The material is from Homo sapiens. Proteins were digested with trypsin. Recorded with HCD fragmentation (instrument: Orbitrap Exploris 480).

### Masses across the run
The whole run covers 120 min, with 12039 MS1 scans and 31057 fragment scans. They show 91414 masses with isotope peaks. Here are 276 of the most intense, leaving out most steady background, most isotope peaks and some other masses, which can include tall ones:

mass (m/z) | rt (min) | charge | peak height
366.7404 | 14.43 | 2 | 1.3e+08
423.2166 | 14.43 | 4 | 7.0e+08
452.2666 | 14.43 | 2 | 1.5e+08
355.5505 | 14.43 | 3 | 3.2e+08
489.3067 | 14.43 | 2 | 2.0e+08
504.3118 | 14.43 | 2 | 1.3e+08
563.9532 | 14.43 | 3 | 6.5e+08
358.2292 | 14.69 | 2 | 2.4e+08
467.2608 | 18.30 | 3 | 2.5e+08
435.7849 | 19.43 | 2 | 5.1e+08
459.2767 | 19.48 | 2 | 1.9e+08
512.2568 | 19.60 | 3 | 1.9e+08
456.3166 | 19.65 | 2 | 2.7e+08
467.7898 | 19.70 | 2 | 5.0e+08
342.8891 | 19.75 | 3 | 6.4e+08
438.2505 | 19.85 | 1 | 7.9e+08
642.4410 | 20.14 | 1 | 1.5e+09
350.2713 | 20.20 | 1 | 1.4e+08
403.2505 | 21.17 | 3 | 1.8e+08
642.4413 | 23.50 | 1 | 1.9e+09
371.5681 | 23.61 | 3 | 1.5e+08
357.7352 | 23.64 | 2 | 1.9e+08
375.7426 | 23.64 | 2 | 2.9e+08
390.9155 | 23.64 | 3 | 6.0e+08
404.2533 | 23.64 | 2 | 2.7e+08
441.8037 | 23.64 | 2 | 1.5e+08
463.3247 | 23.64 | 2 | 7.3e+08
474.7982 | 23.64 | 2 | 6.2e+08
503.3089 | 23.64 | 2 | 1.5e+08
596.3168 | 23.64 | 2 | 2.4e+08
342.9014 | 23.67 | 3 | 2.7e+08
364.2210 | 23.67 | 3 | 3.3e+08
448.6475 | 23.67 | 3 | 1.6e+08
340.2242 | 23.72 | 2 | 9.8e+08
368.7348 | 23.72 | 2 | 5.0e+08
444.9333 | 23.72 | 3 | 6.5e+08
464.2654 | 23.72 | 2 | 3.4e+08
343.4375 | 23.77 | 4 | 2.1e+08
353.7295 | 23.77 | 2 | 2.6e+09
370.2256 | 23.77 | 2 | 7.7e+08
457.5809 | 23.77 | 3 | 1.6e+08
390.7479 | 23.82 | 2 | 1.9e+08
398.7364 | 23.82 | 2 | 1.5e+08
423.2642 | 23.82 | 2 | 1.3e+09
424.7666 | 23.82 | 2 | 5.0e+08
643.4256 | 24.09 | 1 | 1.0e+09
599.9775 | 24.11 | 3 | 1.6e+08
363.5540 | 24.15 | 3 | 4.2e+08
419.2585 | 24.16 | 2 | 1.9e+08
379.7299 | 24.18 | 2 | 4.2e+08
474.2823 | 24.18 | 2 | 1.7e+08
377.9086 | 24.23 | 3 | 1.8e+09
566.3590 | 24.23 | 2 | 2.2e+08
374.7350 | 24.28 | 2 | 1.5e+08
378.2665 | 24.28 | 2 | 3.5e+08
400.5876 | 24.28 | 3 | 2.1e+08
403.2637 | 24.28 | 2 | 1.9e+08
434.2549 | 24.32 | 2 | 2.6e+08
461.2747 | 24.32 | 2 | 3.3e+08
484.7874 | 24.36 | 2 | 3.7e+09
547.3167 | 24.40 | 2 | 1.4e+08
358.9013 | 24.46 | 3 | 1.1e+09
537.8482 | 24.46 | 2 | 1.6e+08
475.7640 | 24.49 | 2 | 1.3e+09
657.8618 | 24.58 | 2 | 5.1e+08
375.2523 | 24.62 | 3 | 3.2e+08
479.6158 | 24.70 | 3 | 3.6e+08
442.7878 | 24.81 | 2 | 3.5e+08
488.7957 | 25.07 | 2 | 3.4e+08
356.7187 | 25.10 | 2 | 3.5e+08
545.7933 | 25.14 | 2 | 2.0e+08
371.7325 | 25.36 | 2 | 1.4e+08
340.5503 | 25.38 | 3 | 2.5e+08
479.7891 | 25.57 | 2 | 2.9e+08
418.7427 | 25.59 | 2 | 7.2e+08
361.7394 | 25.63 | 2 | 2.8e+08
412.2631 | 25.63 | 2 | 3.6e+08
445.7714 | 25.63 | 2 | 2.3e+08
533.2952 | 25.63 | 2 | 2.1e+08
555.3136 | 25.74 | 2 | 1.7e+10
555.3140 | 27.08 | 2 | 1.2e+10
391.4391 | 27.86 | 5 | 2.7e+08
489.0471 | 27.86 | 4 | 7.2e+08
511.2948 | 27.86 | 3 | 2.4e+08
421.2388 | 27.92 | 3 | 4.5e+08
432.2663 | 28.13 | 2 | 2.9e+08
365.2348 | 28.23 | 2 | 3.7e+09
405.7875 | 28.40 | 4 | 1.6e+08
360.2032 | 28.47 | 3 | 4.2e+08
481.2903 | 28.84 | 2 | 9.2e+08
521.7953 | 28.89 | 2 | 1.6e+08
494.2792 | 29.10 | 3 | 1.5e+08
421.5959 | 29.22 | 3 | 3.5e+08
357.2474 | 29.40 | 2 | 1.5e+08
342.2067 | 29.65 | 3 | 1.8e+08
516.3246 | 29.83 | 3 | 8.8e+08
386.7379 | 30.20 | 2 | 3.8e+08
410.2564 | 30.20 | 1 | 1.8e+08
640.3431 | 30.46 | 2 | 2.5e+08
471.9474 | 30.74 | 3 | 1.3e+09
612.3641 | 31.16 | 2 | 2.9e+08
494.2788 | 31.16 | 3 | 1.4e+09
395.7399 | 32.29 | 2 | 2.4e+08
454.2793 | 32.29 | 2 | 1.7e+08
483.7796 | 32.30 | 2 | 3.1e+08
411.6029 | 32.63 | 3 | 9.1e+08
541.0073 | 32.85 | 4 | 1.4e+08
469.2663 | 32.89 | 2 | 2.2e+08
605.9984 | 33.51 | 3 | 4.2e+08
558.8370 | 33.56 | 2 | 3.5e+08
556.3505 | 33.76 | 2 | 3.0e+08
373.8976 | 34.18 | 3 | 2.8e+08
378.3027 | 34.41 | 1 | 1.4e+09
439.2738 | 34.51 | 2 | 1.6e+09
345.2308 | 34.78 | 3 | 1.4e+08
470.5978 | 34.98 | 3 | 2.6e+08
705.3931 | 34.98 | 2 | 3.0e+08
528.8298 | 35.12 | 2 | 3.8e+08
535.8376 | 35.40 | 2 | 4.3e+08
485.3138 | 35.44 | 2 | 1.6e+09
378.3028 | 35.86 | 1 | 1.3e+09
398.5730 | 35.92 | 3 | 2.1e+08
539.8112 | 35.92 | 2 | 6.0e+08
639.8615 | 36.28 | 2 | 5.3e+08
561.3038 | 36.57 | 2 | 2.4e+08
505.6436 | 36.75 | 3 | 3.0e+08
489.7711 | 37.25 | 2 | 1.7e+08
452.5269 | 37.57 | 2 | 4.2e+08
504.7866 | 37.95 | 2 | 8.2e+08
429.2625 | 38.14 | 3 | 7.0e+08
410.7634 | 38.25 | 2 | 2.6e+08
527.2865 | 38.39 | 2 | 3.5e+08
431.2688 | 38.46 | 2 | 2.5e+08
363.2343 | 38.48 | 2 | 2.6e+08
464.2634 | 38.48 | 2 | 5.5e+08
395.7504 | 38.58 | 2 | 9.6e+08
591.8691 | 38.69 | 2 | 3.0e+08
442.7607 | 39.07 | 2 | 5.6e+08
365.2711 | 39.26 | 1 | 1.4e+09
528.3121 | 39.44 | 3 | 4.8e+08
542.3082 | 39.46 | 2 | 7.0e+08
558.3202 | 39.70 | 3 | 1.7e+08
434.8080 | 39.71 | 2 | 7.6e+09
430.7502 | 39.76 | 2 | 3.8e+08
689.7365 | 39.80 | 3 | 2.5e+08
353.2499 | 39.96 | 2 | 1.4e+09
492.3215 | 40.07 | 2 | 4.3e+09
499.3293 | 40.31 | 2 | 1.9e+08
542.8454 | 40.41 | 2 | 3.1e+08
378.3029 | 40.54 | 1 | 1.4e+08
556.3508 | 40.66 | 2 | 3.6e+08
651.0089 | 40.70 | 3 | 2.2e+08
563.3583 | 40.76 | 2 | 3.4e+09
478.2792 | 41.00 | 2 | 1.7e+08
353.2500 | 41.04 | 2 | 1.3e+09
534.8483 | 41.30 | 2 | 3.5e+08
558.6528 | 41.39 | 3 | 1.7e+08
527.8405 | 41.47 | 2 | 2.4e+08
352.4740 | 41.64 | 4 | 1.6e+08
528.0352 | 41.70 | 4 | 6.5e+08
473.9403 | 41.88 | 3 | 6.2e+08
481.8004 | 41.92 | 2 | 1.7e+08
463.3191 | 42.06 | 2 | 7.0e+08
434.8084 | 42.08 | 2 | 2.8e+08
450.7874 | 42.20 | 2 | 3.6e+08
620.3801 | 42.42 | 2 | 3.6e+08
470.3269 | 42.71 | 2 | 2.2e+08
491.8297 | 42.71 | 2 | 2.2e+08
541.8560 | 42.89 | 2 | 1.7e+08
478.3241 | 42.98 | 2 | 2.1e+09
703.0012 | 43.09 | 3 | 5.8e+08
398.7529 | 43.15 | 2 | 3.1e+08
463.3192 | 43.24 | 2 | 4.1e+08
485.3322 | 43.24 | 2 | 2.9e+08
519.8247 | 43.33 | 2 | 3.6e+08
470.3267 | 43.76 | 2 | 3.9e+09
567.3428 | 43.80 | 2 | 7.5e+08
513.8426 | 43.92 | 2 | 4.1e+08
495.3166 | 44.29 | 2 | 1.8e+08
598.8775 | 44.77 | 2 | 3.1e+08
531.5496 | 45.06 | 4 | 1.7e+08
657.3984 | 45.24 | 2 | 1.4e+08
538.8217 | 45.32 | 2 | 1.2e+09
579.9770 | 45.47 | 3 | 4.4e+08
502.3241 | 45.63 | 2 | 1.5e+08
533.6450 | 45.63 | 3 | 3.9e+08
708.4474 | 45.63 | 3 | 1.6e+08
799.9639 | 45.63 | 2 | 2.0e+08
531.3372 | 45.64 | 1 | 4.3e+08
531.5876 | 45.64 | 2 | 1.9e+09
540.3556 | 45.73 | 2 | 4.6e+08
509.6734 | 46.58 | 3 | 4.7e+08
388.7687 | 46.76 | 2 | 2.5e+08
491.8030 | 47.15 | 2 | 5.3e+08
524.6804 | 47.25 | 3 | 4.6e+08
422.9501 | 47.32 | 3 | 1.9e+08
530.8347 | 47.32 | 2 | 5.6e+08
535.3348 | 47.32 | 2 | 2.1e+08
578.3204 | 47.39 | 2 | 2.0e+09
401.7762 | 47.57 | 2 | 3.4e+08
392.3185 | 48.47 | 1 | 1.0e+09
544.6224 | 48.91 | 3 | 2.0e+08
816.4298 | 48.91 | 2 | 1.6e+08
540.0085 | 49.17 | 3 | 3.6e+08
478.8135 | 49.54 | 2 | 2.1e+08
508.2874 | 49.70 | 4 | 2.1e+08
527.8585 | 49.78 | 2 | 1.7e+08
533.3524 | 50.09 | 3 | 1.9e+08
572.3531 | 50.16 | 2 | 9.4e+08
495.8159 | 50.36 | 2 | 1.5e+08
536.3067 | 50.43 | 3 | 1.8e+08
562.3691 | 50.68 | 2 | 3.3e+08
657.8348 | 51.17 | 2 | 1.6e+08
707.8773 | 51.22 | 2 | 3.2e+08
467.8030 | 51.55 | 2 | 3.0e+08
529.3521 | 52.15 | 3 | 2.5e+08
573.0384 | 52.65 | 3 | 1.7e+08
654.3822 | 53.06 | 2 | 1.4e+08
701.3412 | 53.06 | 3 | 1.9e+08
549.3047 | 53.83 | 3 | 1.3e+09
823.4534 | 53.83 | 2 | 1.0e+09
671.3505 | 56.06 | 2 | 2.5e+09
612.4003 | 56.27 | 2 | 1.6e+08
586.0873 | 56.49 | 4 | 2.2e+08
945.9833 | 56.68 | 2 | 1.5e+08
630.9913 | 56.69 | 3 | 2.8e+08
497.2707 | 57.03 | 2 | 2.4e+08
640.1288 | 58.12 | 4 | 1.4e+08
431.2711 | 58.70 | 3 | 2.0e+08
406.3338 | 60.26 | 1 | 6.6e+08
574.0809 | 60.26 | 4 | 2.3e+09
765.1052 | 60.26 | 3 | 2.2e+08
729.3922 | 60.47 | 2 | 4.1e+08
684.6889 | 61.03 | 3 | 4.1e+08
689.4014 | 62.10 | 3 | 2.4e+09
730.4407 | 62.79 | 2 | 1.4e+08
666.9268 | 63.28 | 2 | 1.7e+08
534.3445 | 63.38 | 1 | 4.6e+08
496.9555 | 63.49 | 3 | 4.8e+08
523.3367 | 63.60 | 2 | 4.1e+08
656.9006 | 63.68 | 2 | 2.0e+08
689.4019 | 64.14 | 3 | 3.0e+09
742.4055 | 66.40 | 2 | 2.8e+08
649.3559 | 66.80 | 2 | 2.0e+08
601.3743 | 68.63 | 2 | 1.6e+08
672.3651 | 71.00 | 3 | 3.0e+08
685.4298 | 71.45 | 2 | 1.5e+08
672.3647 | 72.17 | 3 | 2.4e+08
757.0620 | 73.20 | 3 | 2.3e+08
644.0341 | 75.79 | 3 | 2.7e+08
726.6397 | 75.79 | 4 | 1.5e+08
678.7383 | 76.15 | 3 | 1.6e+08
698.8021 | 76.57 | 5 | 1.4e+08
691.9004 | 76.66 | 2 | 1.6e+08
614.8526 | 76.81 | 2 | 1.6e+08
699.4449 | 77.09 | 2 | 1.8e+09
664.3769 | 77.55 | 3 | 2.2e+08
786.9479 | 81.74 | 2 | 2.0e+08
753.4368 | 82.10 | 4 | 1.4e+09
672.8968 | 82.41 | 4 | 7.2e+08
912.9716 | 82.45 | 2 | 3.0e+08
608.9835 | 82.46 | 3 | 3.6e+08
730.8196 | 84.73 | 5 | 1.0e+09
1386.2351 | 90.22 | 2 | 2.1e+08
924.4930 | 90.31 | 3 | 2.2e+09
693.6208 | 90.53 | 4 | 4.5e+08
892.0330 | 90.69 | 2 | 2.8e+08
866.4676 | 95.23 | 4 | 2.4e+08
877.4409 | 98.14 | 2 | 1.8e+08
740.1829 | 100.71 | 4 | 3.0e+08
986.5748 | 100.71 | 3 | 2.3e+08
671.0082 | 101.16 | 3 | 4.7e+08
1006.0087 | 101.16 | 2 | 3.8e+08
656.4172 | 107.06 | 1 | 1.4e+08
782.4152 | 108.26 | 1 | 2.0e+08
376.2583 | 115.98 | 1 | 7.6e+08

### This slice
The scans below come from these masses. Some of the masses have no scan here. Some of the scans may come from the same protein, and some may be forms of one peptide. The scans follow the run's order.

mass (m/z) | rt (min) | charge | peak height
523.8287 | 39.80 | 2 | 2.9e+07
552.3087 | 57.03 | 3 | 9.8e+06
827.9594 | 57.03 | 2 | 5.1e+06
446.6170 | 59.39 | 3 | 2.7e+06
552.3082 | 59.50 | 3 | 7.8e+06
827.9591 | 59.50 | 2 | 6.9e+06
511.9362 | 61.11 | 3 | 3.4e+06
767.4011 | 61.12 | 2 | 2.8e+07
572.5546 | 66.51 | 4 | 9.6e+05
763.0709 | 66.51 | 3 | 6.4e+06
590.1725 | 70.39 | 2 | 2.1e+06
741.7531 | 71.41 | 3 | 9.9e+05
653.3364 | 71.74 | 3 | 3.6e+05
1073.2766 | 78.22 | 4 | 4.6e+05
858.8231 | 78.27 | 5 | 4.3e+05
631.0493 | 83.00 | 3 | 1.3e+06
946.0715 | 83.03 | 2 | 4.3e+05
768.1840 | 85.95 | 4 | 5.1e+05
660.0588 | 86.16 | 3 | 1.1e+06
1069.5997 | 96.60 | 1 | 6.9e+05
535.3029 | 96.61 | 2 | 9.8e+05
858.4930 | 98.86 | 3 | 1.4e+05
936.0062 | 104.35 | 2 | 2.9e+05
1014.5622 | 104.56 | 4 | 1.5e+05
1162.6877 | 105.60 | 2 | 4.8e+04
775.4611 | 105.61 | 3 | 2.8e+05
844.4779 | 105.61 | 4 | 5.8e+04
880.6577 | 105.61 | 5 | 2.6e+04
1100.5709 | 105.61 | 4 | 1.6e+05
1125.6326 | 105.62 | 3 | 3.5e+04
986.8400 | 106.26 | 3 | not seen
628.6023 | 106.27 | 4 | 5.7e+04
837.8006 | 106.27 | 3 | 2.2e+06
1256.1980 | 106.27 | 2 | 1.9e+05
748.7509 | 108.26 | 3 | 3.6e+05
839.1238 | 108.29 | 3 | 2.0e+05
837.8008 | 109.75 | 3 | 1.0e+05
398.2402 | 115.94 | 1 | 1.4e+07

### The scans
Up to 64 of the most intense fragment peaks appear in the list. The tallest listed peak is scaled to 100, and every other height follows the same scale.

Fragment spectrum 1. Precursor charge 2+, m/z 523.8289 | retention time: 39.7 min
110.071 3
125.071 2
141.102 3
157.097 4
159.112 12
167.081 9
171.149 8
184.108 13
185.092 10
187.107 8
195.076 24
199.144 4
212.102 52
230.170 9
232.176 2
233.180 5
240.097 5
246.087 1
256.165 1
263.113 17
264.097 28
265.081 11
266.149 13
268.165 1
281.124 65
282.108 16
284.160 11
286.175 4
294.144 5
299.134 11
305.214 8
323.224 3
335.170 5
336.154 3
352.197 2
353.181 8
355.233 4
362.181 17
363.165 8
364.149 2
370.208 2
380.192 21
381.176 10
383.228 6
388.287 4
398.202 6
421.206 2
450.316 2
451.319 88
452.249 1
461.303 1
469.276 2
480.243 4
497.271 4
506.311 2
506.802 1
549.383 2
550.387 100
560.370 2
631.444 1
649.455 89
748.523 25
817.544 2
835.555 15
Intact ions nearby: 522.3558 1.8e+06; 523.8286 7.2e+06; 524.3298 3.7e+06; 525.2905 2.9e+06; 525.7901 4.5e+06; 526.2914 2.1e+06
Annotation: 451.319: y1, 550.387: y2, 649.455: y3, 748.523: y4, 835.555: y5, 212.102: b2, 299.134: b3, 398.202: b4, 497.271: b5, 631.444: y3-H2O, 817.544: y5-H2O, 195.076: b2-NH3, 281.124: b3-H2O, 282.108: b3-NH3, 380.192: b4-H2O, 381.176: b4-NH3, 480.243: b5-NH3, 184.108: a2, 370.208: a4, 469.276: a5, 157.097: internal PS-CO, 159.112: internal SV-CO, 167.081: internal PS-H2O, 171.149: internal VV-CO, 185.092: internal PS, 187.107: internal SV, 199.144: internal VV, 266.149: internal PSV-H2O, 268.165: internal SVV-H2O, 284.160: internal PSV, 286.175: internal SVV, 383.228: internal PSVV, 305.214: whole tag
Suggested sequence: NPSVVVK(tmtpro)
Match confidence: 98%

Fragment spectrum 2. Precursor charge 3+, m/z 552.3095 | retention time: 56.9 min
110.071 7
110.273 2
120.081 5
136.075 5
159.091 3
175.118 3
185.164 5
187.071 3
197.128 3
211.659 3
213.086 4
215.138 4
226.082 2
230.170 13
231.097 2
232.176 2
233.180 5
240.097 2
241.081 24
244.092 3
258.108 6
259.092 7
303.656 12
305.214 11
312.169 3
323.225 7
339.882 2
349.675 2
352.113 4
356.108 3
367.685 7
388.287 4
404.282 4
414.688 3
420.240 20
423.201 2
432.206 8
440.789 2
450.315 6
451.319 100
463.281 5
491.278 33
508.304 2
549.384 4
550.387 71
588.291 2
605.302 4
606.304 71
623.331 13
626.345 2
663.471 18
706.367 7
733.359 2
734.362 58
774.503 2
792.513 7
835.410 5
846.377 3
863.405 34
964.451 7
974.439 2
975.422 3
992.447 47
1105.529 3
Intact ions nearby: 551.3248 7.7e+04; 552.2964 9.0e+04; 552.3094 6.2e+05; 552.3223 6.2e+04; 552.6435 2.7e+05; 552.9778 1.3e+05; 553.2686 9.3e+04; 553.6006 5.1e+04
Annotation: 451.319: y1, 550.387: y2, 663.471: y3, 792.513: y4, 420.240: b1, 491.278: b2, 606.304: b3, 734.362: b4, 863.405: b5, 992.447: b6, 1105.529: b7, 774.503: y4-H2O, 588.291: b3-H2O, 846.377: b5-NH3, 974.439: b6-H2O, 975.422: b6-NH3, 463.281: a2, 706.367: a4, 835.410: a5, 964.451: a6, 187.071: internal AD, 231.097: internal EE-CO, 240.097: internal QE-H2O, 241.081: internal EE-H2O, 244.092: internal DQ, 258.108: internal QE, 259.092: internal EE, 305.214: whole tag
Suggested sequence: (tmtpro)-N(deam)ADQEELVK(tmtpro)
Match confidence: 99%

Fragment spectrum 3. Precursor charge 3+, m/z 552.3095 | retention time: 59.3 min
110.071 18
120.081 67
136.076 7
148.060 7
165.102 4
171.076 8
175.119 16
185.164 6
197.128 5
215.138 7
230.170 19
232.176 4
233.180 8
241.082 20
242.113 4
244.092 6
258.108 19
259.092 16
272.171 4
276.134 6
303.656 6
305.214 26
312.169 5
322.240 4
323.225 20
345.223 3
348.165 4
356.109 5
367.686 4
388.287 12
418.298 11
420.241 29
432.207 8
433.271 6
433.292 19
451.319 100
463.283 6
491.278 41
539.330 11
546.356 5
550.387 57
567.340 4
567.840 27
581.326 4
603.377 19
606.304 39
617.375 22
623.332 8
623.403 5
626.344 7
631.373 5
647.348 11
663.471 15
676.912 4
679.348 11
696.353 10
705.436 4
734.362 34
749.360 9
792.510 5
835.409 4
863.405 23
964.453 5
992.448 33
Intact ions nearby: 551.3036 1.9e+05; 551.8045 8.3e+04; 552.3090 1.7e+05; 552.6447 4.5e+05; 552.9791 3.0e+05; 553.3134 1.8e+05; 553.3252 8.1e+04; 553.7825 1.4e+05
Same precursor as scan 2, but 2 min later. Recurring here: scan 2's b3, b4, b5, b6, y1, y2, y3 and y4.
Annotation: 451.319: y1, 550.387: y2, 663.471: y3, 792.510: y4, 420.241: b1, 491.278: b2, 606.304: b3, 734.362: b4, 863.405: b5, 992.448: b6, 463.283: a2, 835.409: a5, 964.453: a6, 241.082: internal EE-H2O, 244.092: internal DQ, 258.108: internal QE, 259.092: internal EE, 305.214: whole tag
Suggested sequence: (tmtpro)-N(deam)ADQEELVK(tmtpro)
Match confidence: 99%

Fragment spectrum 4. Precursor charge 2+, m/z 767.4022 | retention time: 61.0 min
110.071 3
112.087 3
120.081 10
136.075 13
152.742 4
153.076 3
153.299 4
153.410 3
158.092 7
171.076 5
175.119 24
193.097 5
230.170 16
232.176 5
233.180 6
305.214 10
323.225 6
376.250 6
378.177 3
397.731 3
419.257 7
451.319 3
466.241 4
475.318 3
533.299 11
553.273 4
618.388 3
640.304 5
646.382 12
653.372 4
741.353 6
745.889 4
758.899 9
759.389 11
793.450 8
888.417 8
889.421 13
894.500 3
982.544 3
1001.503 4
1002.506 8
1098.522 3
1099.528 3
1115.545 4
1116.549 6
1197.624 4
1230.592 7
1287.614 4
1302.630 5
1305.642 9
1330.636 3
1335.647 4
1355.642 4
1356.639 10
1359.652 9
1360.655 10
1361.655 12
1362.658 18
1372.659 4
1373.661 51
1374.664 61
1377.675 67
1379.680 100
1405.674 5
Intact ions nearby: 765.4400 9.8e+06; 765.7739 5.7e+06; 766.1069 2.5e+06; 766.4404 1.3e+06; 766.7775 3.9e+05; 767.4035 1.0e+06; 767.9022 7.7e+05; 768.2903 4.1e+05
Annotation: 175.119: y1, 466.241: y4, 553.273: y5, 640.304: y6, 741.353: y7, 888.417: y8, 1001.503: y9, 1115.545: y10, 419.257: b1, 533.299: b2, 646.382: b3, 793.450: b4, 894.500: b5, 158.092: y1-NH3, 378.177: y3-NH3, 1098.522: y10-NH3, 618.388: a3, 112.087: imm. R-NH3, 120.081: imm. F, 136.075: imm. Y, 305.214: whole tag, 1099.528: y10-NH3 isotope
Suggested sequence: (tmtpro)-NNLFTSSAGYR
Match confidence: 99%

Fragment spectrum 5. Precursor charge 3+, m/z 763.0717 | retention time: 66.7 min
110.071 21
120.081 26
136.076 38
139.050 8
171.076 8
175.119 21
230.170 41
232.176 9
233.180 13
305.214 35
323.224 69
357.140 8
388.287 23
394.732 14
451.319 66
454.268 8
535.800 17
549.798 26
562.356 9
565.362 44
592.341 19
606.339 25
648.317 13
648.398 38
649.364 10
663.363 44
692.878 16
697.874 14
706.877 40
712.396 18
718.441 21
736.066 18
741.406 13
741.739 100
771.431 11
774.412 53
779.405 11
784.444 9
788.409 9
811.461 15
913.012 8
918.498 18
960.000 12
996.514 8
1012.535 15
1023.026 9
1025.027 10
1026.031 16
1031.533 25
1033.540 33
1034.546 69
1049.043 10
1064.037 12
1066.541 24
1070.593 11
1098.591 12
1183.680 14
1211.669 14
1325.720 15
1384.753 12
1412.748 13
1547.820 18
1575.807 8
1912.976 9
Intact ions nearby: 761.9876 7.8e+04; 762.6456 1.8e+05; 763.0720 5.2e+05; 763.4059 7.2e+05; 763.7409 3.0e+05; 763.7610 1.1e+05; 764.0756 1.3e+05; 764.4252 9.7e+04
Annotation: 451.319: y1, 565.362: y2, 712.396: y3, 394.732: b4++, 1098.591: b6, 549.798: b6++, 1211.669: b7, 606.339: b7++, 1325.720: b8, 663.363: b8++, 1412.748: b9, 706.877: b9++, 1575.807: b10, 788.409: b10++, 648.398: y3-CH4SO, 811.461: y4-CH4SO, 1012.535: y6-CH4SO, 771.431: b4-NH3, 918.498: b5-NH3, 697.874: b9-H2O++, 779.405: b10-H2O++, 1070.593: a6, 1183.680: a7, 1384.753: a9, 1547.820: a10, 741.739: precursor-CH4SO+++, 120.081: imm. F, 136.076: imm. Y, 305.214: whole tag
Suggested sequence: (tmtpro)-TRPEFYLNSYM(ox)NK(tmtpro)
Match confidence: 99%

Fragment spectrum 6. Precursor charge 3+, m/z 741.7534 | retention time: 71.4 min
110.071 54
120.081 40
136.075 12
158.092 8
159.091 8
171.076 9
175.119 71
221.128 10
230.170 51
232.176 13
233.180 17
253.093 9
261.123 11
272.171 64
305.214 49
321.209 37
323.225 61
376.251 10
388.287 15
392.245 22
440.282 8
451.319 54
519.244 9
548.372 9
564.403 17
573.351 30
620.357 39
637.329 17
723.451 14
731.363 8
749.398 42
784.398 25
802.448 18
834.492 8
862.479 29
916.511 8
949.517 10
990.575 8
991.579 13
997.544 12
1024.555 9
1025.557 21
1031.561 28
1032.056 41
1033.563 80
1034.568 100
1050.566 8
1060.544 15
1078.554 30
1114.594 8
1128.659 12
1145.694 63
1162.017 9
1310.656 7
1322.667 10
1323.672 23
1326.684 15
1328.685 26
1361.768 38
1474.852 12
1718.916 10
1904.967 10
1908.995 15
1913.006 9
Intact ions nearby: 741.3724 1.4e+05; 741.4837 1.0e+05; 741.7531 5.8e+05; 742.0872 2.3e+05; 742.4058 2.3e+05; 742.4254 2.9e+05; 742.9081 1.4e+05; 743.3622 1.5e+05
Annotation: 175.119: y1, 1145.694: y7, 573.351: y7++, 1361.768: y9, 1474.852: y10, 802.448: y11++, 1718.916: y12, 916.511: y13++, 392.245: b1, 620.357: b3, 749.398: b4, 862.479: b5, 949.517: b6, 1078.554: b7, 158.092: y1-NH3, 1128.659: y7-NH3, 1060.544: b7-H2O, 834.492: a5, 1050.566: a7, 305.214: whole tag
Suggested sequence: (tmtpro)-SLDEISQ(deam)PAQELK(tmtpro)R
Match confidence: 99%

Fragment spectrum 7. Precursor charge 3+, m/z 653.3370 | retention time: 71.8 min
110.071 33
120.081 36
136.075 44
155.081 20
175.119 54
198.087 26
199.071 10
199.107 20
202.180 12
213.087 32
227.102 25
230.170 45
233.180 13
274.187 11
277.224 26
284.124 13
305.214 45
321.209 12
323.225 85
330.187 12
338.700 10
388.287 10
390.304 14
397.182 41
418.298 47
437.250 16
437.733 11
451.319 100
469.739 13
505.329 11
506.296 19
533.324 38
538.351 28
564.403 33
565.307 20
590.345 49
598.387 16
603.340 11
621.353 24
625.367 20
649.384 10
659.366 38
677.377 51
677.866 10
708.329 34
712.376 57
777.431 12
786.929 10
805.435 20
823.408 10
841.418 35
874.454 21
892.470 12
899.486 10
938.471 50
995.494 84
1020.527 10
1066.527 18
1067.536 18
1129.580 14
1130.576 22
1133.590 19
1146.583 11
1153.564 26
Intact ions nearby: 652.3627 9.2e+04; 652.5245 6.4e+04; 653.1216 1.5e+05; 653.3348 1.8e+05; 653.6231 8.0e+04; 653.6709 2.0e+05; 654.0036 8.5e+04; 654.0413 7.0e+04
Annotation: 175.119: y1, 274.187: y2, 437.250: y3, 565.307: y4, 712.376: y5, 841.418: y6, 938.471: y7, 469.739: y7++, 995.494: y8, 1066.527: y9, 1153.564: y10, 418.298: b1, 533.324: b2, 590.345: b3, 677.377: b4, 805.435: b5, 892.470: b6, 1020.527: b8, 823.408: y6-H2O, 659.366: b4-H2O, 874.454: b6-H2O, 390.304: a1, 505.329: a2, 649.384: a4, 155.081: internal GP, 199.107: internal PE-CO, 227.102: internal PE, 284.124: internal GPE, 120.081: imm. F, 136.075: imm. Y, 305.214: whole tag, 1067.536: y9 isotope
Suggested sequence: (tmtpro)-IDGSQSAGPEFQYVR
Match confidence: 99%

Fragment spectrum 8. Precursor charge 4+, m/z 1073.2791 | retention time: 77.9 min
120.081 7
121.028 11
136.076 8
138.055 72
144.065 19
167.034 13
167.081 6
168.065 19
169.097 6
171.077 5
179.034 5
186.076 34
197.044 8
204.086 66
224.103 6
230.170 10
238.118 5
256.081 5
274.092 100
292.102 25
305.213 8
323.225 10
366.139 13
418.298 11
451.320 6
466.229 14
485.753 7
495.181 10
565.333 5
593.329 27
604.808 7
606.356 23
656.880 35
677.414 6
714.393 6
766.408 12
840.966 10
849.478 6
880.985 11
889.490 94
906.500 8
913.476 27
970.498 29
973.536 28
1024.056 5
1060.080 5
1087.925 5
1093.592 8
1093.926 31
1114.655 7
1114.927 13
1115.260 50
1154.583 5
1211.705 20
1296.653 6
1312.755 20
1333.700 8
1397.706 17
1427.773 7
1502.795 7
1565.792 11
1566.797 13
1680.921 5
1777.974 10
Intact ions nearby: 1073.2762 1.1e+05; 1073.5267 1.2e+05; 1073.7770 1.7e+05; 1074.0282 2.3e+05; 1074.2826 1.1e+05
Annotation: 451.320: y1, 677.414: y3, 1114.655: y7, 1211.705: y8, 606.356: y8++, 1312.755: y9, 656.880: y9++, 1427.773: y10, 714.393: y10++, 1680.921: y13, 840.966: y13++, 1777.974: y14, 889.490: y14++, 593.329: y14+++, 973.536: y16++, 1024.056: y17++, 418.298: b1, 565.333: b2, 766.408: b4, 913.476: b5, 970.498: b6, 1154.583: b8, 1296.653: b10, 1397.706: b11, 1565.792: b13, 880.985: y14-NH3++, 849.478: b5-CH4SO, 906.500: b6-CH4SO, 1333.700: b11-CH4SO, 138.055: HexNAc fragment oxonium, 144.065: HexNAc fragment oxonium, 168.065: HexNAc-2H2O oxonium, 186.076: HexNAc-H2O oxonium, 204.086: HexNAc oxonium, 274.092: NeuAc-H2O oxonium, 292.102: NeuAc oxonium, 366.139: HexHexNAc oxonium, 1114.927: Y0+++, 169.097: internal PA, 466.229: internal PPGVD, 120.081: imm. F, 305.213: whole tag, 1566.797: b13 isotope
Suggested sequence: (tmtpro)-IM(ox)NSFGPSAATPAPPGVDTPPPSRPEK(tmtpro) with O-linked sugar of composition HexNAc1Hex1NeuAc2 (+947.323 Da) (unlocalised)
Match confidence: 90%

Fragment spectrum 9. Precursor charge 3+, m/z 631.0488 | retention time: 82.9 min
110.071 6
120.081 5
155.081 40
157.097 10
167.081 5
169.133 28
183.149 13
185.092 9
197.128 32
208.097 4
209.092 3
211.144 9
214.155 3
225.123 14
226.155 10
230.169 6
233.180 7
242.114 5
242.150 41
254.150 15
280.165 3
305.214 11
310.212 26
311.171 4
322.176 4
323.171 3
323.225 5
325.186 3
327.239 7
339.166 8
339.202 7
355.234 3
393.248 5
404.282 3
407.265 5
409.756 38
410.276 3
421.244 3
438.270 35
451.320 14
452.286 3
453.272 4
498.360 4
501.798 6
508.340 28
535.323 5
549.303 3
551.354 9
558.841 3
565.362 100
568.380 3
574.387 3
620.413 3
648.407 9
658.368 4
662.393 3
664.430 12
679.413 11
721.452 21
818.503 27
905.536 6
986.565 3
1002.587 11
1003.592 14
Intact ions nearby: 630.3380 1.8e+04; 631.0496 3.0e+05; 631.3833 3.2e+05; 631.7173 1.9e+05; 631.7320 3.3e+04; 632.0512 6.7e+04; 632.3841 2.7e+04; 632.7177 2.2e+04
Annotation: 451.320: y1, 508.340: y2, 565.362: y3, 664.430: y4, 721.452: y5, 818.503: y6, 409.756: y6++, 905.536: y7, 453.272: y7++, 1002.587: y8, 501.798: y8++, 242.150: b2, 339.202: b3, 438.270: b4, 551.354: b5, 679.413: b6, 225.123: b2-NH3, 322.176: b3-NH3, 421.244: b4-NH3, 662.393: b6-NH3, 214.155: a2, 410.276: a4, 155.081: internal PG, 157.097: internal GV, 167.081: internal PS-H2O, 169.133: internal PV-CO, 183.149: internal PL-CO, 185.092: internal PS, 197.128: internal PV, 211.144: internal PL, 242.114: internal SPG, 254.150: internal PGV, 310.212: internal PVL, 311.171: internal PGVG, 325.186: internal QPV, 339.166: internal PSPG, 452.286: internal LQPL, 535.323: internal PVLQP, 549.303: internal PLPSPG, 648.407: internal PVLQPL, 305.214: whole tag
Suggested sequence: LQPVLQPLPSPGVGGK(tmtpro)
Match confidence: 99%

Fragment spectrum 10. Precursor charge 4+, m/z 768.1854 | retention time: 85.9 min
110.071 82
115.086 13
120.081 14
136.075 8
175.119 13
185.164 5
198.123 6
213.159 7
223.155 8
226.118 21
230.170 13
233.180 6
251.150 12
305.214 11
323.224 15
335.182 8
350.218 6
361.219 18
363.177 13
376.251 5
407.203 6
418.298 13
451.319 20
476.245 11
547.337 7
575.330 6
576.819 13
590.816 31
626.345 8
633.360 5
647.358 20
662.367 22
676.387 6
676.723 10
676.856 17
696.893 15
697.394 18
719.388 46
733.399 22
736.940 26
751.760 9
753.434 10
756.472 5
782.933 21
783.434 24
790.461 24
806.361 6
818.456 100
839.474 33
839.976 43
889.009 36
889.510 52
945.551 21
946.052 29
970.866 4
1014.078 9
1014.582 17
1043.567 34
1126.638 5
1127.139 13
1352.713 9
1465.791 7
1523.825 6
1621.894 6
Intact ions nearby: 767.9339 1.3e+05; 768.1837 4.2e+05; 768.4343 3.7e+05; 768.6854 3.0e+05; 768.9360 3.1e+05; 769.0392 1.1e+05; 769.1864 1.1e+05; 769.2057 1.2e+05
Annotation: 175.119: y1, 361.219: y3, 476.245: y4, 806.361: y7, 1352.713: y10, 676.856: y10++, 1465.791: y11, 733.399: y11++, 782.933: y12++, 839.474: y13++, 889.009: y14++, 945.551: y15++, 1014.078: y16++, 676.387: y16+++, 1126.638: y18++, 418.298: b1, 547.337: b2, 662.367: b3, 719.388: b4, 818.456: b5, 1043.567: b7, 590.816: b8++, 647.358: b9++, 696.893: b10++, 753.434: b11++, 790.461: a5, 185.164: internal LV-CO, 198.123: internal PQ-CO, 213.159: internal LV, 223.155: internal HL-CO, 226.118: internal PQ, 251.150: internal HL, 350.218: internal HLV, 363.177: internal PQH, 575.330: internal PQHLV, 110.071: imm. H, 305.214: whole tag, 676.723: y16+++ isotope, 697.394: b10++ isotope, 783.434: y12++ isotope, 839.976: y13++ isotope, 889.510: y14++ isotope, 946.052: y15++ isotope, 1014.582: y16++ isotope, 1127.139: y18++ isotope
Suggested sequence: (tmtpro)-IEDGVPQHLVLVLGGK(tmtpro)SQDDVSR
Match confidence: 99%

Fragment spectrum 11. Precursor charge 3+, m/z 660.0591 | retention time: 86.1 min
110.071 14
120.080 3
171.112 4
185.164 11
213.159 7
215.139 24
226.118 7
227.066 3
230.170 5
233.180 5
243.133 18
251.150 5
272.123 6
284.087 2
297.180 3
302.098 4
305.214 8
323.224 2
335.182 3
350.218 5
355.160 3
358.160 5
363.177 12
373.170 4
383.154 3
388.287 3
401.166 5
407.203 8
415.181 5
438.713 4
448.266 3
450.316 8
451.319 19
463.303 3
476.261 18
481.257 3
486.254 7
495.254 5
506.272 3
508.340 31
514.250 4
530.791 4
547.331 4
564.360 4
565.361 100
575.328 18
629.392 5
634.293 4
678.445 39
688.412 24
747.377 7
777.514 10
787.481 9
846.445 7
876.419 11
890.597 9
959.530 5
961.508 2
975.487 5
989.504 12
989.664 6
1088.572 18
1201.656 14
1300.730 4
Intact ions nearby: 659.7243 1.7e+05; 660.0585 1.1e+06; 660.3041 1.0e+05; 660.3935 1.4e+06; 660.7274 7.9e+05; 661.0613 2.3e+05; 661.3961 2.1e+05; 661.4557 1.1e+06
Annotation: 451.319: y1, 508.340: y2, 565.361: y3, 678.445: y4, 777.514: y5, 890.597: y6, 989.664: y7, 243.133: b2, 358.160: b3, 415.181: b4, 514.250: b5, 876.419: b8, 438.713: b8++, 989.504: b9, 495.254: b9++, 1088.572: b10, 1201.656: b11, 1300.730: b12, 486.254: b9-H2O++, 215.139: a2, 961.508: a9, 171.112: internal LG, 185.164: internal LV-CO, 213.159: internal LV, 226.118: internal PQ, 251.150: internal HL, 272.123: internal DGV, 284.087: internal EDG-H2O, 302.098: internal EDG, 350.218: internal HLV, 363.177: internal PQH, 401.166: internal EDGV, 463.303: internal HLVL, 476.261: internal PQHL, 575.328: internal PQHLV, 688.412: internal PQHLVL, 110.071: imm. H, 305.214: whole tag
Suggested sequence: IEDGVPQHLVLVLGGK(tmtpro)
Match confidence: 99%

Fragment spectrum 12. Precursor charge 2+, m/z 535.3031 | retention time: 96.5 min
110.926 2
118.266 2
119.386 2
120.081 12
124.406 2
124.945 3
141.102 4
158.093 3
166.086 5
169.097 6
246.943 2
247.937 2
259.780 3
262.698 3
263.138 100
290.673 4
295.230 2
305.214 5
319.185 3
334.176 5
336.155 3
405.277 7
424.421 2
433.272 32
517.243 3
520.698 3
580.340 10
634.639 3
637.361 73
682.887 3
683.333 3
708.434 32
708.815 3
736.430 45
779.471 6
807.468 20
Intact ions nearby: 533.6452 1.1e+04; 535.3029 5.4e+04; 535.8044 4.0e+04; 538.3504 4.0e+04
Annotation: 166.086: y1, 263.138: y2, 334.176: y3, 433.272: b1, 580.340: b2, 637.361: b3, 736.430: b4, 807.468: b5, 405.277: a1, 708.434: a4, 779.471: a5, 141.102: internal AP-CO, 169.097: internal AP, 120.081: imm. F, 305.214: whole tag
Suggested sequence: (tmtpro)-QFGVAPF
Match confidence: 99%

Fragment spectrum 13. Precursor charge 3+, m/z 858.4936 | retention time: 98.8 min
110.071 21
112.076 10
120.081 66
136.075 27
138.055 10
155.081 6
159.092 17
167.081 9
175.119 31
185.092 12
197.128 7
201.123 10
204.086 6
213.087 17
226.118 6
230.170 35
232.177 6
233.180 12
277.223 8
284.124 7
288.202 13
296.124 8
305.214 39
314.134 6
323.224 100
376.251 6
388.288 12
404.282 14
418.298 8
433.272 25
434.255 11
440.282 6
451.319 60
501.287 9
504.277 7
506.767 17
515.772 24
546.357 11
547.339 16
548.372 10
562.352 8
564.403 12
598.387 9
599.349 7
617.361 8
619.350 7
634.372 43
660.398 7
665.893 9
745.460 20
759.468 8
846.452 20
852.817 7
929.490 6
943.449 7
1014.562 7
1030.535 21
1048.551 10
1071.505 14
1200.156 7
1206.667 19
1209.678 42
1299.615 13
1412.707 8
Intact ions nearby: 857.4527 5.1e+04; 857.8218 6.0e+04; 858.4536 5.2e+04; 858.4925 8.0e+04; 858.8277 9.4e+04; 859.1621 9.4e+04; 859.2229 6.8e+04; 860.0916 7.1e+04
Annotation: 451.319: y1, 598.387: y2, 665.893: y8++, 1014.562: y15++, 433.272: b1, 546.357: b2, 660.398: b3, 759.468: b4, 852.817: precursor-NH3+++, 120.081: imm. F, 136.075: imm. Y, 305.214: whole tag
Suggested sequence: (tmtpro)-QINVGNALEYVSRNIFK(tmtpro)
Match confidence: 90%

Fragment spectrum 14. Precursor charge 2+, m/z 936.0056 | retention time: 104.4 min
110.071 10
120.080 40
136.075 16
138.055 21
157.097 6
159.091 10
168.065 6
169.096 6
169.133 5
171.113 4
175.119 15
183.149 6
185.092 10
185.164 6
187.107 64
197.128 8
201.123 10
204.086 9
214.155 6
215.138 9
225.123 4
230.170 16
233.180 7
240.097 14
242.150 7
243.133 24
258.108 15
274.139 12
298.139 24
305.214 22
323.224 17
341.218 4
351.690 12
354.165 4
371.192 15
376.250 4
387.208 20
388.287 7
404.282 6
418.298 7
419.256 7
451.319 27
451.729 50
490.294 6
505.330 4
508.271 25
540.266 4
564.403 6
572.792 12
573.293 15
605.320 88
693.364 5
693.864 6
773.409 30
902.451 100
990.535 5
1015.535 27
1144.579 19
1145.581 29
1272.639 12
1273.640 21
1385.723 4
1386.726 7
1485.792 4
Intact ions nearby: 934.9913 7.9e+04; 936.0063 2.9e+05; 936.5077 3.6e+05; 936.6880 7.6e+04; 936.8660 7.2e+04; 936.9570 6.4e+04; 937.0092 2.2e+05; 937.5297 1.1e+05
Annotation: 187.107: y2, 274.139: y3, 419.256: b1, 490.294: b2, 605.320: b3, 773.409: b5, 902.451: b6, 1015.535: b7, 1144.579: b8, 1272.639: b9, 1385.723: b10, 169.096: y2-H2O, 298.139: internal PAE, 341.218: internal QIV, 371.192: internal LEQ, 540.266: internal PAELE, 305.214: whole tag
Suggested sequence: (tmtpro)-NADPAELEQIVLSPA
Match confidence: 99%

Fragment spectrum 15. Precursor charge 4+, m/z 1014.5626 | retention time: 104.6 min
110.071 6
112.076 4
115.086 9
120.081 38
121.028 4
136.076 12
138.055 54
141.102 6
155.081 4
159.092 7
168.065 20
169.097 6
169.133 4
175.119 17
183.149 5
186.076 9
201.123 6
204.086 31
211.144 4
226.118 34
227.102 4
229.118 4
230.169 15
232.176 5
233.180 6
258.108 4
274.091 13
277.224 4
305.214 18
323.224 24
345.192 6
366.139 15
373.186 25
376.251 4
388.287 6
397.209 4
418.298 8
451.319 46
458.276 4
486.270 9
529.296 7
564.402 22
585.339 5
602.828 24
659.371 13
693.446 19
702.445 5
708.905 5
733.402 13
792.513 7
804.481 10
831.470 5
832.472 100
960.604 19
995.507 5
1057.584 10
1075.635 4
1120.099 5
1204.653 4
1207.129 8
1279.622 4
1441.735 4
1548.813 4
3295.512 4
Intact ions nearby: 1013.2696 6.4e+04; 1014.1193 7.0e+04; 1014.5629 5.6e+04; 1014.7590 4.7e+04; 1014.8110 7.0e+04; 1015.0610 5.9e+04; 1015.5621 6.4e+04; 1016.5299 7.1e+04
Annotation: no assignments
Suggested sequence: unknown

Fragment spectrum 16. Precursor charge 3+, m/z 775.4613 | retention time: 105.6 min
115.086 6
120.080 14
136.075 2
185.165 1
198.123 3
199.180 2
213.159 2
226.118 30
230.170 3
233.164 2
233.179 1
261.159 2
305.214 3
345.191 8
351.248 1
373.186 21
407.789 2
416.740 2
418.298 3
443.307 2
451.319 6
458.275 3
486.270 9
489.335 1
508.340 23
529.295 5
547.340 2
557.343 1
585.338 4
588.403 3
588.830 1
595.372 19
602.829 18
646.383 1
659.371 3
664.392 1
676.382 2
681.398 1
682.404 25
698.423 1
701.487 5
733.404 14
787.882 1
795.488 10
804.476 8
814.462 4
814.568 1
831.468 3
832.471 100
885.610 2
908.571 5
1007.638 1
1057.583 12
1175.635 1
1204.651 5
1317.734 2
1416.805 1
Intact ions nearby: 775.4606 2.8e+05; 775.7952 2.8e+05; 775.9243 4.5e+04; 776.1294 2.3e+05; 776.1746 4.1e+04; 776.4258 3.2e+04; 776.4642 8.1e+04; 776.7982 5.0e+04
Annotation: 451.319: y1, 508.340: y2, 595.372: y3, 682.404: y4, 795.488: y5, 908.571: y6, 1007.638: y7, 698.423: y10++, 418.298: b1, 547.340: b2, 676.382: b3, 733.404: b4, 832.471: b5, 1057.583: b7, 1204.651: b8, 1317.734: b9, 1416.805: b10, 664.392: y4-H2O, 814.462: b5-H2O, 804.476: a5, 185.165: internal LV-CO, 198.123: internal PQ-CO, 213.159: internal LV, 226.118: internal PQ, 233.164: internal FL-CO, 261.159: internal FL, 373.186: internal PQF, 486.270: internal PQFL, 585.338: internal PQFLV, 120.080: imm. F, 305.214: whole tag
Suggested sequence: (tmtpro)-IEEGVPQFLVLISSGK(tmtpro)
Match confidence: 99%

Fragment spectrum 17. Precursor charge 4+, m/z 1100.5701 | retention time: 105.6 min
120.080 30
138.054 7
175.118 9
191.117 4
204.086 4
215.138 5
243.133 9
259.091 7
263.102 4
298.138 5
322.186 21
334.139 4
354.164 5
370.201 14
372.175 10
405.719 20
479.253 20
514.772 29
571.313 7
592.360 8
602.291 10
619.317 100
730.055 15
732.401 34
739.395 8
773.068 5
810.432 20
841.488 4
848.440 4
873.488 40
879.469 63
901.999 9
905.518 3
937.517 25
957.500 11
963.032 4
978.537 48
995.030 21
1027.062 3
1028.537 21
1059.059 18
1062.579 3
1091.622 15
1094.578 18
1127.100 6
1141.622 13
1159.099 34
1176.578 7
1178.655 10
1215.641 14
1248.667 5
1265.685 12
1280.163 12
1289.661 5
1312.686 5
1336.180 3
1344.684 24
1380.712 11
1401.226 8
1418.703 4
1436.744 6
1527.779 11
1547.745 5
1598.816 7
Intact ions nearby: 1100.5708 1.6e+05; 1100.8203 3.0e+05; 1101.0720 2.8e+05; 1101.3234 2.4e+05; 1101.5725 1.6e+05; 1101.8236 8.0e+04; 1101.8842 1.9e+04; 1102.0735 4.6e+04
Annotation: 175.118: y1, 322.186: y2, 619.317: y5, 732.401: y6, 879.469: y7, 978.537: y8, 1091.622: y9, 1178.655: y10, 1265.685: y11, 1380.712: y12, 1527.779: y13, 1598.816: y14, 592.360: b3, 739.395: b4, 810.432: b5, 957.500: b6, 1028.537: b7, 1141.622: b8, 873.488: b11++, 901.999: b12++, 937.517: b13++, 995.030: b14++, 1059.059: b15++, 1094.578: b16++, 1159.099: b17++, 1215.641: b18++, 1280.163: b19++, 1344.684: b20++, 1401.226: b21++, 1436.744: b22++, 602.291: y5-NH3, 1248.667: y11-NH3, 1336.180: b20-NH3++, 215.138: internal EL-CO, 243.133: internal EL, 259.091: internal EE, 263.102: internal FD, 298.138: internal PAE, 334.139: internal AFD, 354.164: internal ELE-H2O, 372.175: internal ELE, 120.080: imm. F
Suggested sequence: (tmtpro)-SSIM(ox)AFAIGN(deam)K(tmtpro)GADQAELEEIAFDSSLVFIPAEFR
Match confidence: 90%

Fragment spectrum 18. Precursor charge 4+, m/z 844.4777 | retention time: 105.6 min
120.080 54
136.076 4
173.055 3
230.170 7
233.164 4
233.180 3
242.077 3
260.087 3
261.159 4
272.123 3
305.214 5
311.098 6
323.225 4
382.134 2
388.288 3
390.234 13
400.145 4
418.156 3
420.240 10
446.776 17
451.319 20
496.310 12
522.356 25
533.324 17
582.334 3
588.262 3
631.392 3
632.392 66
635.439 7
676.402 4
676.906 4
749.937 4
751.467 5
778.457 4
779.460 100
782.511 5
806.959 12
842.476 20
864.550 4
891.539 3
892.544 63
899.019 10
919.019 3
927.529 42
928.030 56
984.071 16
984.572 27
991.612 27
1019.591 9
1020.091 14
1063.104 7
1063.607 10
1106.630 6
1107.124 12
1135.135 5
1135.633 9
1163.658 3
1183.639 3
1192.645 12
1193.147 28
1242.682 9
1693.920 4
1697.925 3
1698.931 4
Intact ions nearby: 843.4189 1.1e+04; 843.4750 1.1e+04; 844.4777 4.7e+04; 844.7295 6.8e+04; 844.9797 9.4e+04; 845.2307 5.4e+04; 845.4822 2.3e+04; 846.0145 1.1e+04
Annotation: 451.319: y1, 522.356: y2, 635.439: y3, 782.511: y4, 676.402: y9++, 749.937: y10++, 806.959: y11++, 842.476: y12++, 899.019: y13++, 927.529: y14++, 984.071: y15++, 1019.591: y16++, 1063.104: y17++, 1135.135: y19++, 1192.645: y20++, 420.240: b1, 533.324: b2, 632.392: b3, 779.460: b4, 892.544: b5, 991.612: b6, 1106.630: b7, 1163.658: b8, 919.019: y14-NH3++, 1183.639: y20-H2O++, 751.467: a4, 864.550: a5, 173.055: internal DG, 233.164: internal FL-CO, 242.077: internal DGS-H2O, 260.087: internal DGS, 261.159: internal FL, 272.123: internal VDG, 120.080: imm. F, 305.214: whole tag, 676.906: y9++ isotope, 928.030: y14++ isotope, 984.572: y15++ isotope, 1020.091: y16++ isotope, 1063.607: y17++ isotope, 1135.633: y19++ isotope, 1193.147: y20++ isotope
Suggested sequence: (tmtpro)-DIVFLVDGSSALGLANFNAIRDFIAK(tmtpro)
Match confidence: 99%

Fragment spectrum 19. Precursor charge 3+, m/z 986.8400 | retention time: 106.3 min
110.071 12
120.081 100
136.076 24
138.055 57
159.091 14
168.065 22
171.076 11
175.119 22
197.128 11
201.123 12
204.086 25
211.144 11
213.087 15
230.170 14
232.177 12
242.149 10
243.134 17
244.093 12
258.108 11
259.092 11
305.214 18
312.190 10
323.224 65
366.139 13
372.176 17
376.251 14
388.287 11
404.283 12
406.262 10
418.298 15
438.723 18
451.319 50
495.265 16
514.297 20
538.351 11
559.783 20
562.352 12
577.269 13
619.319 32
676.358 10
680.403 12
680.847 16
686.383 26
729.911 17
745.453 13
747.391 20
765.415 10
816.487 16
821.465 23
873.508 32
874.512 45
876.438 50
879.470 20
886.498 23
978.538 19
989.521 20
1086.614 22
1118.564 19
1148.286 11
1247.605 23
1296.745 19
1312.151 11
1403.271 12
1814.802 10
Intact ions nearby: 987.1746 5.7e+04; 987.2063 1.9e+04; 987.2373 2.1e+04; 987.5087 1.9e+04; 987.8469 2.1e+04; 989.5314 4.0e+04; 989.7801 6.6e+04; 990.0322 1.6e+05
Compared with scan 17, this peptide measures about 1440.75 Da lighter. Shared peaks include scan 17's y1, y5, y7 and y8.
Annotation: 175.119: y1, 619.319: y5, 879.470: y7, 978.538: y8, 676.358: b4, 747.391: b5, 876.438: b6, 989.521: b7, 1118.564: b8, 1247.605: b9, 372.176: internal ELE, 120.081: imm. F, 305.214: whole tag
Suggested sequence: (tmtpro)-GADQAELEEIAFDSSLVFIPAEFR
Match confidence: 90%

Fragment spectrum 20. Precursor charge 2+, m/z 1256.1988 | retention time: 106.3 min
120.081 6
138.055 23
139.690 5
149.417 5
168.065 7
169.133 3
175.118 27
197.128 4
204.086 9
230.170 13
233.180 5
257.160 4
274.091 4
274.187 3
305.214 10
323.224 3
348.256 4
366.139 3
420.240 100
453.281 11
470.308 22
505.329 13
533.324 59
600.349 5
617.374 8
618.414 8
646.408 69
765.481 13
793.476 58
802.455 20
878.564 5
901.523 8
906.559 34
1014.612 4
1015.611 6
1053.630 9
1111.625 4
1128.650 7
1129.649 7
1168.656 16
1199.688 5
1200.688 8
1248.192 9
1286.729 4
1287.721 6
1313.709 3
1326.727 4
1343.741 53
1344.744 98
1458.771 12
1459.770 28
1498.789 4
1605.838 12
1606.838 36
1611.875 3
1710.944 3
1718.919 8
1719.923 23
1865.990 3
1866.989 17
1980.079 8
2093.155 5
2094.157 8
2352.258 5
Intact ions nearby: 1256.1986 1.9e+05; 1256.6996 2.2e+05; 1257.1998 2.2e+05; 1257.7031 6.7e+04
Annotation: 175.118: y1, 274.187: y2, 470.308: y4, 617.374: y5, 802.455: y7, 901.523: y8, 1014.612: y9, 1128.650: y10, 1199.688: y11, 600.349: y11++, 1286.729: y12, 1343.741: y13, 1458.771: y14, 1605.838: y15, 1718.919: y16, 1865.990: y17, 420.240: b1, 533.324: b2, 646.408: b3, 793.476: b4, 906.559: b5, 1053.630: b6, 1168.656: b7, 257.160: y2-NH3, 453.281: y4-NH3, 1111.625: y10-NH3, 505.329: a2, 618.414: a3, 765.481: a4, 878.564: a5, 169.133: internal PV-CO, 197.128: internal PV, 120.081: imm. F, 305.214: whole tag, 1015.611: y9 isotope, 1129.649: y10 isotope, 1287.721: y12 isotope
Suggested sequence: (tmtpro)-DILFLFDGSANLVGQFPVVR
Match confidence: 99%

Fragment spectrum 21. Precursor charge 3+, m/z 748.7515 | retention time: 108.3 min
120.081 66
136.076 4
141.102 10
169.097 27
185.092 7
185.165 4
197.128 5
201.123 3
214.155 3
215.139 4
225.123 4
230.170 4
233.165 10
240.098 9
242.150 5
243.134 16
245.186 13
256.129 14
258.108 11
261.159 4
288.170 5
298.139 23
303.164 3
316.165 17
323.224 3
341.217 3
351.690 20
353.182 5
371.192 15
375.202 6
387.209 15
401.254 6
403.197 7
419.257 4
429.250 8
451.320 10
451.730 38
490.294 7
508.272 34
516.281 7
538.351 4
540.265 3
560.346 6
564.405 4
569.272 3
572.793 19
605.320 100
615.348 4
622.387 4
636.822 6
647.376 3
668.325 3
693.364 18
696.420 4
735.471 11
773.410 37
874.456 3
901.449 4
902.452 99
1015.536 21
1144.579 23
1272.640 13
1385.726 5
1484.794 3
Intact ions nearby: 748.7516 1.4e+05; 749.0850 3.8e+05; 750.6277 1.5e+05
Relative to scan 14, the neutral mass is about 373.24 Da heavier. Shared peaks include that scan's b2, b3, b5, b6, b7, b8, b9 and b10. Shifted by that mass: scan 14's y2 to 560.346 (y5 here), y3 to 647.376 (y6 here).
Annotation: 245.186: y2, 560.346: y5, 647.376: y6, 419.257: b1, 490.294: b2, 605.320: b3, 773.410: b5, 902.452: b6, 1015.536: b7, 1144.579: b8, 1272.640: b9, 1385.726: b10, 1484.794: b11, 874.456: a6, 141.102: internal PA-CO, 169.097: internal PA, 185.092: internal SP, 201.123: internal LS, 214.155: internal QI-CO, 215.139: internal EL-CO, 225.123: internal EL-H2O, 233.165: internal FI-CO, 240.098: internal EQ-H2O, 242.150: internal QI, 243.134: internal EL, 256.129: internal SPA, 258.108: internal EQ, 261.159: internal FI, 298.139: internal PAE, 316.165: internal PAF, 341.217: internal QIV, 353.182: internal LEQ-H2O, 371.192: internal LEQ, 403.197: internal SPAF, 429.250: internal PAFI, 540.265: internal PAELE, 668.325: internal PAELEQ, 120.081: imm. F
Suggested sequence: (tmtpro)-NADPAELEQIVLSPAFIL
Match confidence: 99%

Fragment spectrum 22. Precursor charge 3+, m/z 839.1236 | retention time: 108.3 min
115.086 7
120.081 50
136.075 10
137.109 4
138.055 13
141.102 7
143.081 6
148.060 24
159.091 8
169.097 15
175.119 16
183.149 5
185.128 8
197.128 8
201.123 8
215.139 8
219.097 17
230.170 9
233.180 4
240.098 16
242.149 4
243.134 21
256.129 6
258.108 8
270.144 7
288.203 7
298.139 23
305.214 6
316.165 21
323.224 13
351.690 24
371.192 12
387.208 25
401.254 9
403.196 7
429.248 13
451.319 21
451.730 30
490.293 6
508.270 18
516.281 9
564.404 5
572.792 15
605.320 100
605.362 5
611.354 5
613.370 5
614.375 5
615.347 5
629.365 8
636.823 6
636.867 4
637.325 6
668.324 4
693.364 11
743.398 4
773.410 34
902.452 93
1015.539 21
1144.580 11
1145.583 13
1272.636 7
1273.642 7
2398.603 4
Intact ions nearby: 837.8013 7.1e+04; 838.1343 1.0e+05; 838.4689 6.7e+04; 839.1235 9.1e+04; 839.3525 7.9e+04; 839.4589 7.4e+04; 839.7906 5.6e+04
Relative to scan 21, the neutral mass is about 271.12 Da heavier. The two peak together, so the shorter may have broken off the longer in the ion source. Shared peaks include that scan's b2, b3, b5, b6, b7, b8 and b9.
Annotation: 148.060: y1, 219.097: y2, 490.293: b2, 605.320: b3, 773.410: b5, 902.452: b6, 1015.539: b7, 1144.580: b8, 1272.636: b9, 256.129: internal SPA, 298.139: internal PAE, 316.165: internal PAF, 371.192: internal LEQ, 403.196: internal SPAF, 429.248: internal PAFI, 613.370: internal PAFILA, 668.324: internal PAELEQ, 120.081: imm. F, 305.214: whole tag, 1145.583: b8 isotope, 1273.642: b9 isotope
Suggested sequence: (tmtpro)-NADPAELEQIVLSPAFILAAE
Match confidence: 90%

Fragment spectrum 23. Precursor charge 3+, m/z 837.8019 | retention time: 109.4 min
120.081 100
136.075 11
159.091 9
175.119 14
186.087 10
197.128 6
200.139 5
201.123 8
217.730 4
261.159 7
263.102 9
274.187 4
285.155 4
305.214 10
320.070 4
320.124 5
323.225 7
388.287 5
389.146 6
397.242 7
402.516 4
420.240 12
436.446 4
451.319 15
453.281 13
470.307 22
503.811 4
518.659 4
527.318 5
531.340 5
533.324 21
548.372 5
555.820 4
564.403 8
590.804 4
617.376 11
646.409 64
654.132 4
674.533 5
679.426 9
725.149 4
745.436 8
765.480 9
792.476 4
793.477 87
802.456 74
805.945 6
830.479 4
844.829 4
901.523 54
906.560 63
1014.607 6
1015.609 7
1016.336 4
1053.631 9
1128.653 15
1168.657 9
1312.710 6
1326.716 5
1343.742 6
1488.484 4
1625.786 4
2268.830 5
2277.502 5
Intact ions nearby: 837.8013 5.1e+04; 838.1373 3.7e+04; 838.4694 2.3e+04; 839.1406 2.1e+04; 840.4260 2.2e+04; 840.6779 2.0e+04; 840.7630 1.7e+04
The same neutral mass as scan 20, in a different charge state, but 3 min later. Recurring here: that scan's y2, y4, y5, y7, y8, y9, y10 and y13.
Annotation: 175.119: y1, 274.187: y2, 470.307: y4, 617.376: y5, 745.436: y6, 802.456: y7, 901.523: y8, 1014.607: y9, 1128.653: y10, 1343.742: y13, 420.240: b1, 533.324: b2, 646.409: b3, 793.477: b4, 906.560: b5, 1053.631: b6, 1168.657: b7, 1312.710: b9, 453.281: y4-NH3, 1326.716: y13-NH3, 765.480: a4, 186.087: internal AN, 197.128: internal PV, 261.159: internal LF, 263.102: internal FD, 285.155: internal VGQ, 320.124: internal FDG, 120.081: imm. F, 305.214: whole tag, 1015.609: y9 isotope
Suggested sequence: (tmtpro)-DILFLFDGSANLVGQFPVVR
Match confidence: 99%

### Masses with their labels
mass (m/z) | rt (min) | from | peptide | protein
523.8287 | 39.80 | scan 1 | NPSVVVK(tmtpro) | COL6A3
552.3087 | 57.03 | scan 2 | (tmtpro)-N(deam)ADQEELVK(tmtpro) | COL6A3
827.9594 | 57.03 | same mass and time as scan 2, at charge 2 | (tmtpro)-N(deam)ADQEELVK(tmtpro) | COL6A3
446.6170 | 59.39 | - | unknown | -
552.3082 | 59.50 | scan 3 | (tmtpro)-N(deam)ADQEELVK(tmtpro) | COL6A3
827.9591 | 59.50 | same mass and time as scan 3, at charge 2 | (tmtpro)-N(deam)ADQEELVK(tmtpro) | COL6A3
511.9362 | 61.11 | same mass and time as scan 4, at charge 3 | (tmtpro)-NNLFTSSAGYR | COL6A3
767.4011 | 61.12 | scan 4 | (tmtpro)-NNLFTSSAGYR | COL6A3
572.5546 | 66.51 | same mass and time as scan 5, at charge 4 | (tmtpro)-TRPEFYLNSYM(ox)NK(tmtpro) | COL6A3
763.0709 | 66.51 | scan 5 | (tmtpro)-TRPEFYLNSYM(ox)NK(tmtpro) | COL6A3
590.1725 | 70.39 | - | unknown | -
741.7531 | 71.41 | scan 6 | (tmtpro)-SLDEISQ(deam)PAQELK(tmtpro)R | COL6A3
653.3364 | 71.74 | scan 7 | (tmtpro)-IDGSQSAGPEFQYVR | COL6A3
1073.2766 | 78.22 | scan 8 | (tmtpro)-IM(ox)NSFGPSAATPAPPGVDTPPPSRPEK(tmtpro) with O-linked sugar of composition HexNAc1Hex1NeuAc2 (+947.323 Da) (unlocalised) | COL6A3
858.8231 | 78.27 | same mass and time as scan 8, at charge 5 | (tmtpro)-IM(ox)NSFGPSAATPAPPGVDTPPPSRPEK(tmtpro) and O-linked sugar of composition HexNAc1Hex1NeuAc2 (+947.323 Da), position not fixed by the fragments | COL6A3
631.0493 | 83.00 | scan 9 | LQPVLQPLPSPGVGGK(tmtpro) | COL6A3
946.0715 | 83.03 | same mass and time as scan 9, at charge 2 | LQPVLQPLPSPGVGGK(tmtpro) | COL6A3
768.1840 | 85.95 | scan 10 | (tmtpro)-IEDGVPQHLVLVLGGK(tmtpro)SQDDVSR | COL6A3
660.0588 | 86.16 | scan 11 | IEDGVPQHLVLVLGGK(tmtpro) | COL6A3
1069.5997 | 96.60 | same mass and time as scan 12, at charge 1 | (tmtpro)-QFGVAPF | COL6A3
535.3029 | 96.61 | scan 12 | (tmtpro)-QFGVAPF | COL6A3
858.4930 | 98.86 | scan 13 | (tmtpro)-QINVGNALEYVSRNIFK(tmtpro) | COL6A3
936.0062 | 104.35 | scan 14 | (tmtpro)-NADPAELEQIVLSPA | COL6A3
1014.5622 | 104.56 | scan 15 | unknown | -
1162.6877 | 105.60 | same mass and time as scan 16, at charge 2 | (tmtpro)-IEEGVPQFLVLISSGK(tmtpro) | COL6A3
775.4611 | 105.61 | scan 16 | (tmtpro)-IEEGVPQFLVLISSGK(tmtpro) | COL6A3
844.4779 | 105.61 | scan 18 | (tmtpro)-DIVFLVDGSSALGLANFNAIRDFIAK(tmtpro) | COL6A3
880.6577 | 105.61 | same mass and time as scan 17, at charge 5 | (tmtpro)-SSIM(ox)AFAIGN(deam)K(tmtpro)GADQAELEEIAFDSSLVFIPAEFR | COL6A3
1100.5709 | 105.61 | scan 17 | (tmtpro)-SSIM(ox)AFAIGN(deam)K(tmtpro)GADQAELEEIAFDSSLVFIPAEFR | COL6A3
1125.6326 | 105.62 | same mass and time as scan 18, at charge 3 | (tmtpro)-DIVFLVDGSSALGLANFNAIRDFIAK(tmtpro) | COL6A3
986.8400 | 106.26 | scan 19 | (tmtpro)-GADQAELEEIAFDSSLVFIPAEFR | COL6A3
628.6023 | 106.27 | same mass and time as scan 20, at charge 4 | (tmtpro)-DILFLFDGSANLVGQFPVVR | COL6A3
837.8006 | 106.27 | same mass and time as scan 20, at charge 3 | (tmtpro)-DILFLFDGSANLVGQFPVVR | COL6A3
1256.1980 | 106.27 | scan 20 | (tmtpro)-DILFLFDGSANLVGQFPVVR | COL6A3
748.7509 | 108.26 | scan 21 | (tmtpro)-NADPAELEQIVLSPAFIL | COL6A3
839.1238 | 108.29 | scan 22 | (tmtpro)-NADPAELEQIVLSPAFILAAE | COL6A3
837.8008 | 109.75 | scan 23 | (tmtpro)-DILFLFDGSANLVGQFPVVR | COL6A3
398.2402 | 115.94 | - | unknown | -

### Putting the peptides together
- Scans 1, 2, 3, 4, 5, 6, 7, 8, 9, 10, 11, 12, 13, 14, 16, 17, 18, 19, 20, 21, 22 and 23: 20 peptides of Collagen alpha-3(VI) chain (COL6A3, P12111). These scans cover residues 445-470, 534-544, 561-609, 837-856, 977-997, 1076-1088, 1150-1156, 1216-1231, 1238-1252, 1309-1325, 1332-1347, 1361-1367, 1372-1380, 1536-1558 and 1609-1635 of its 3177 residues.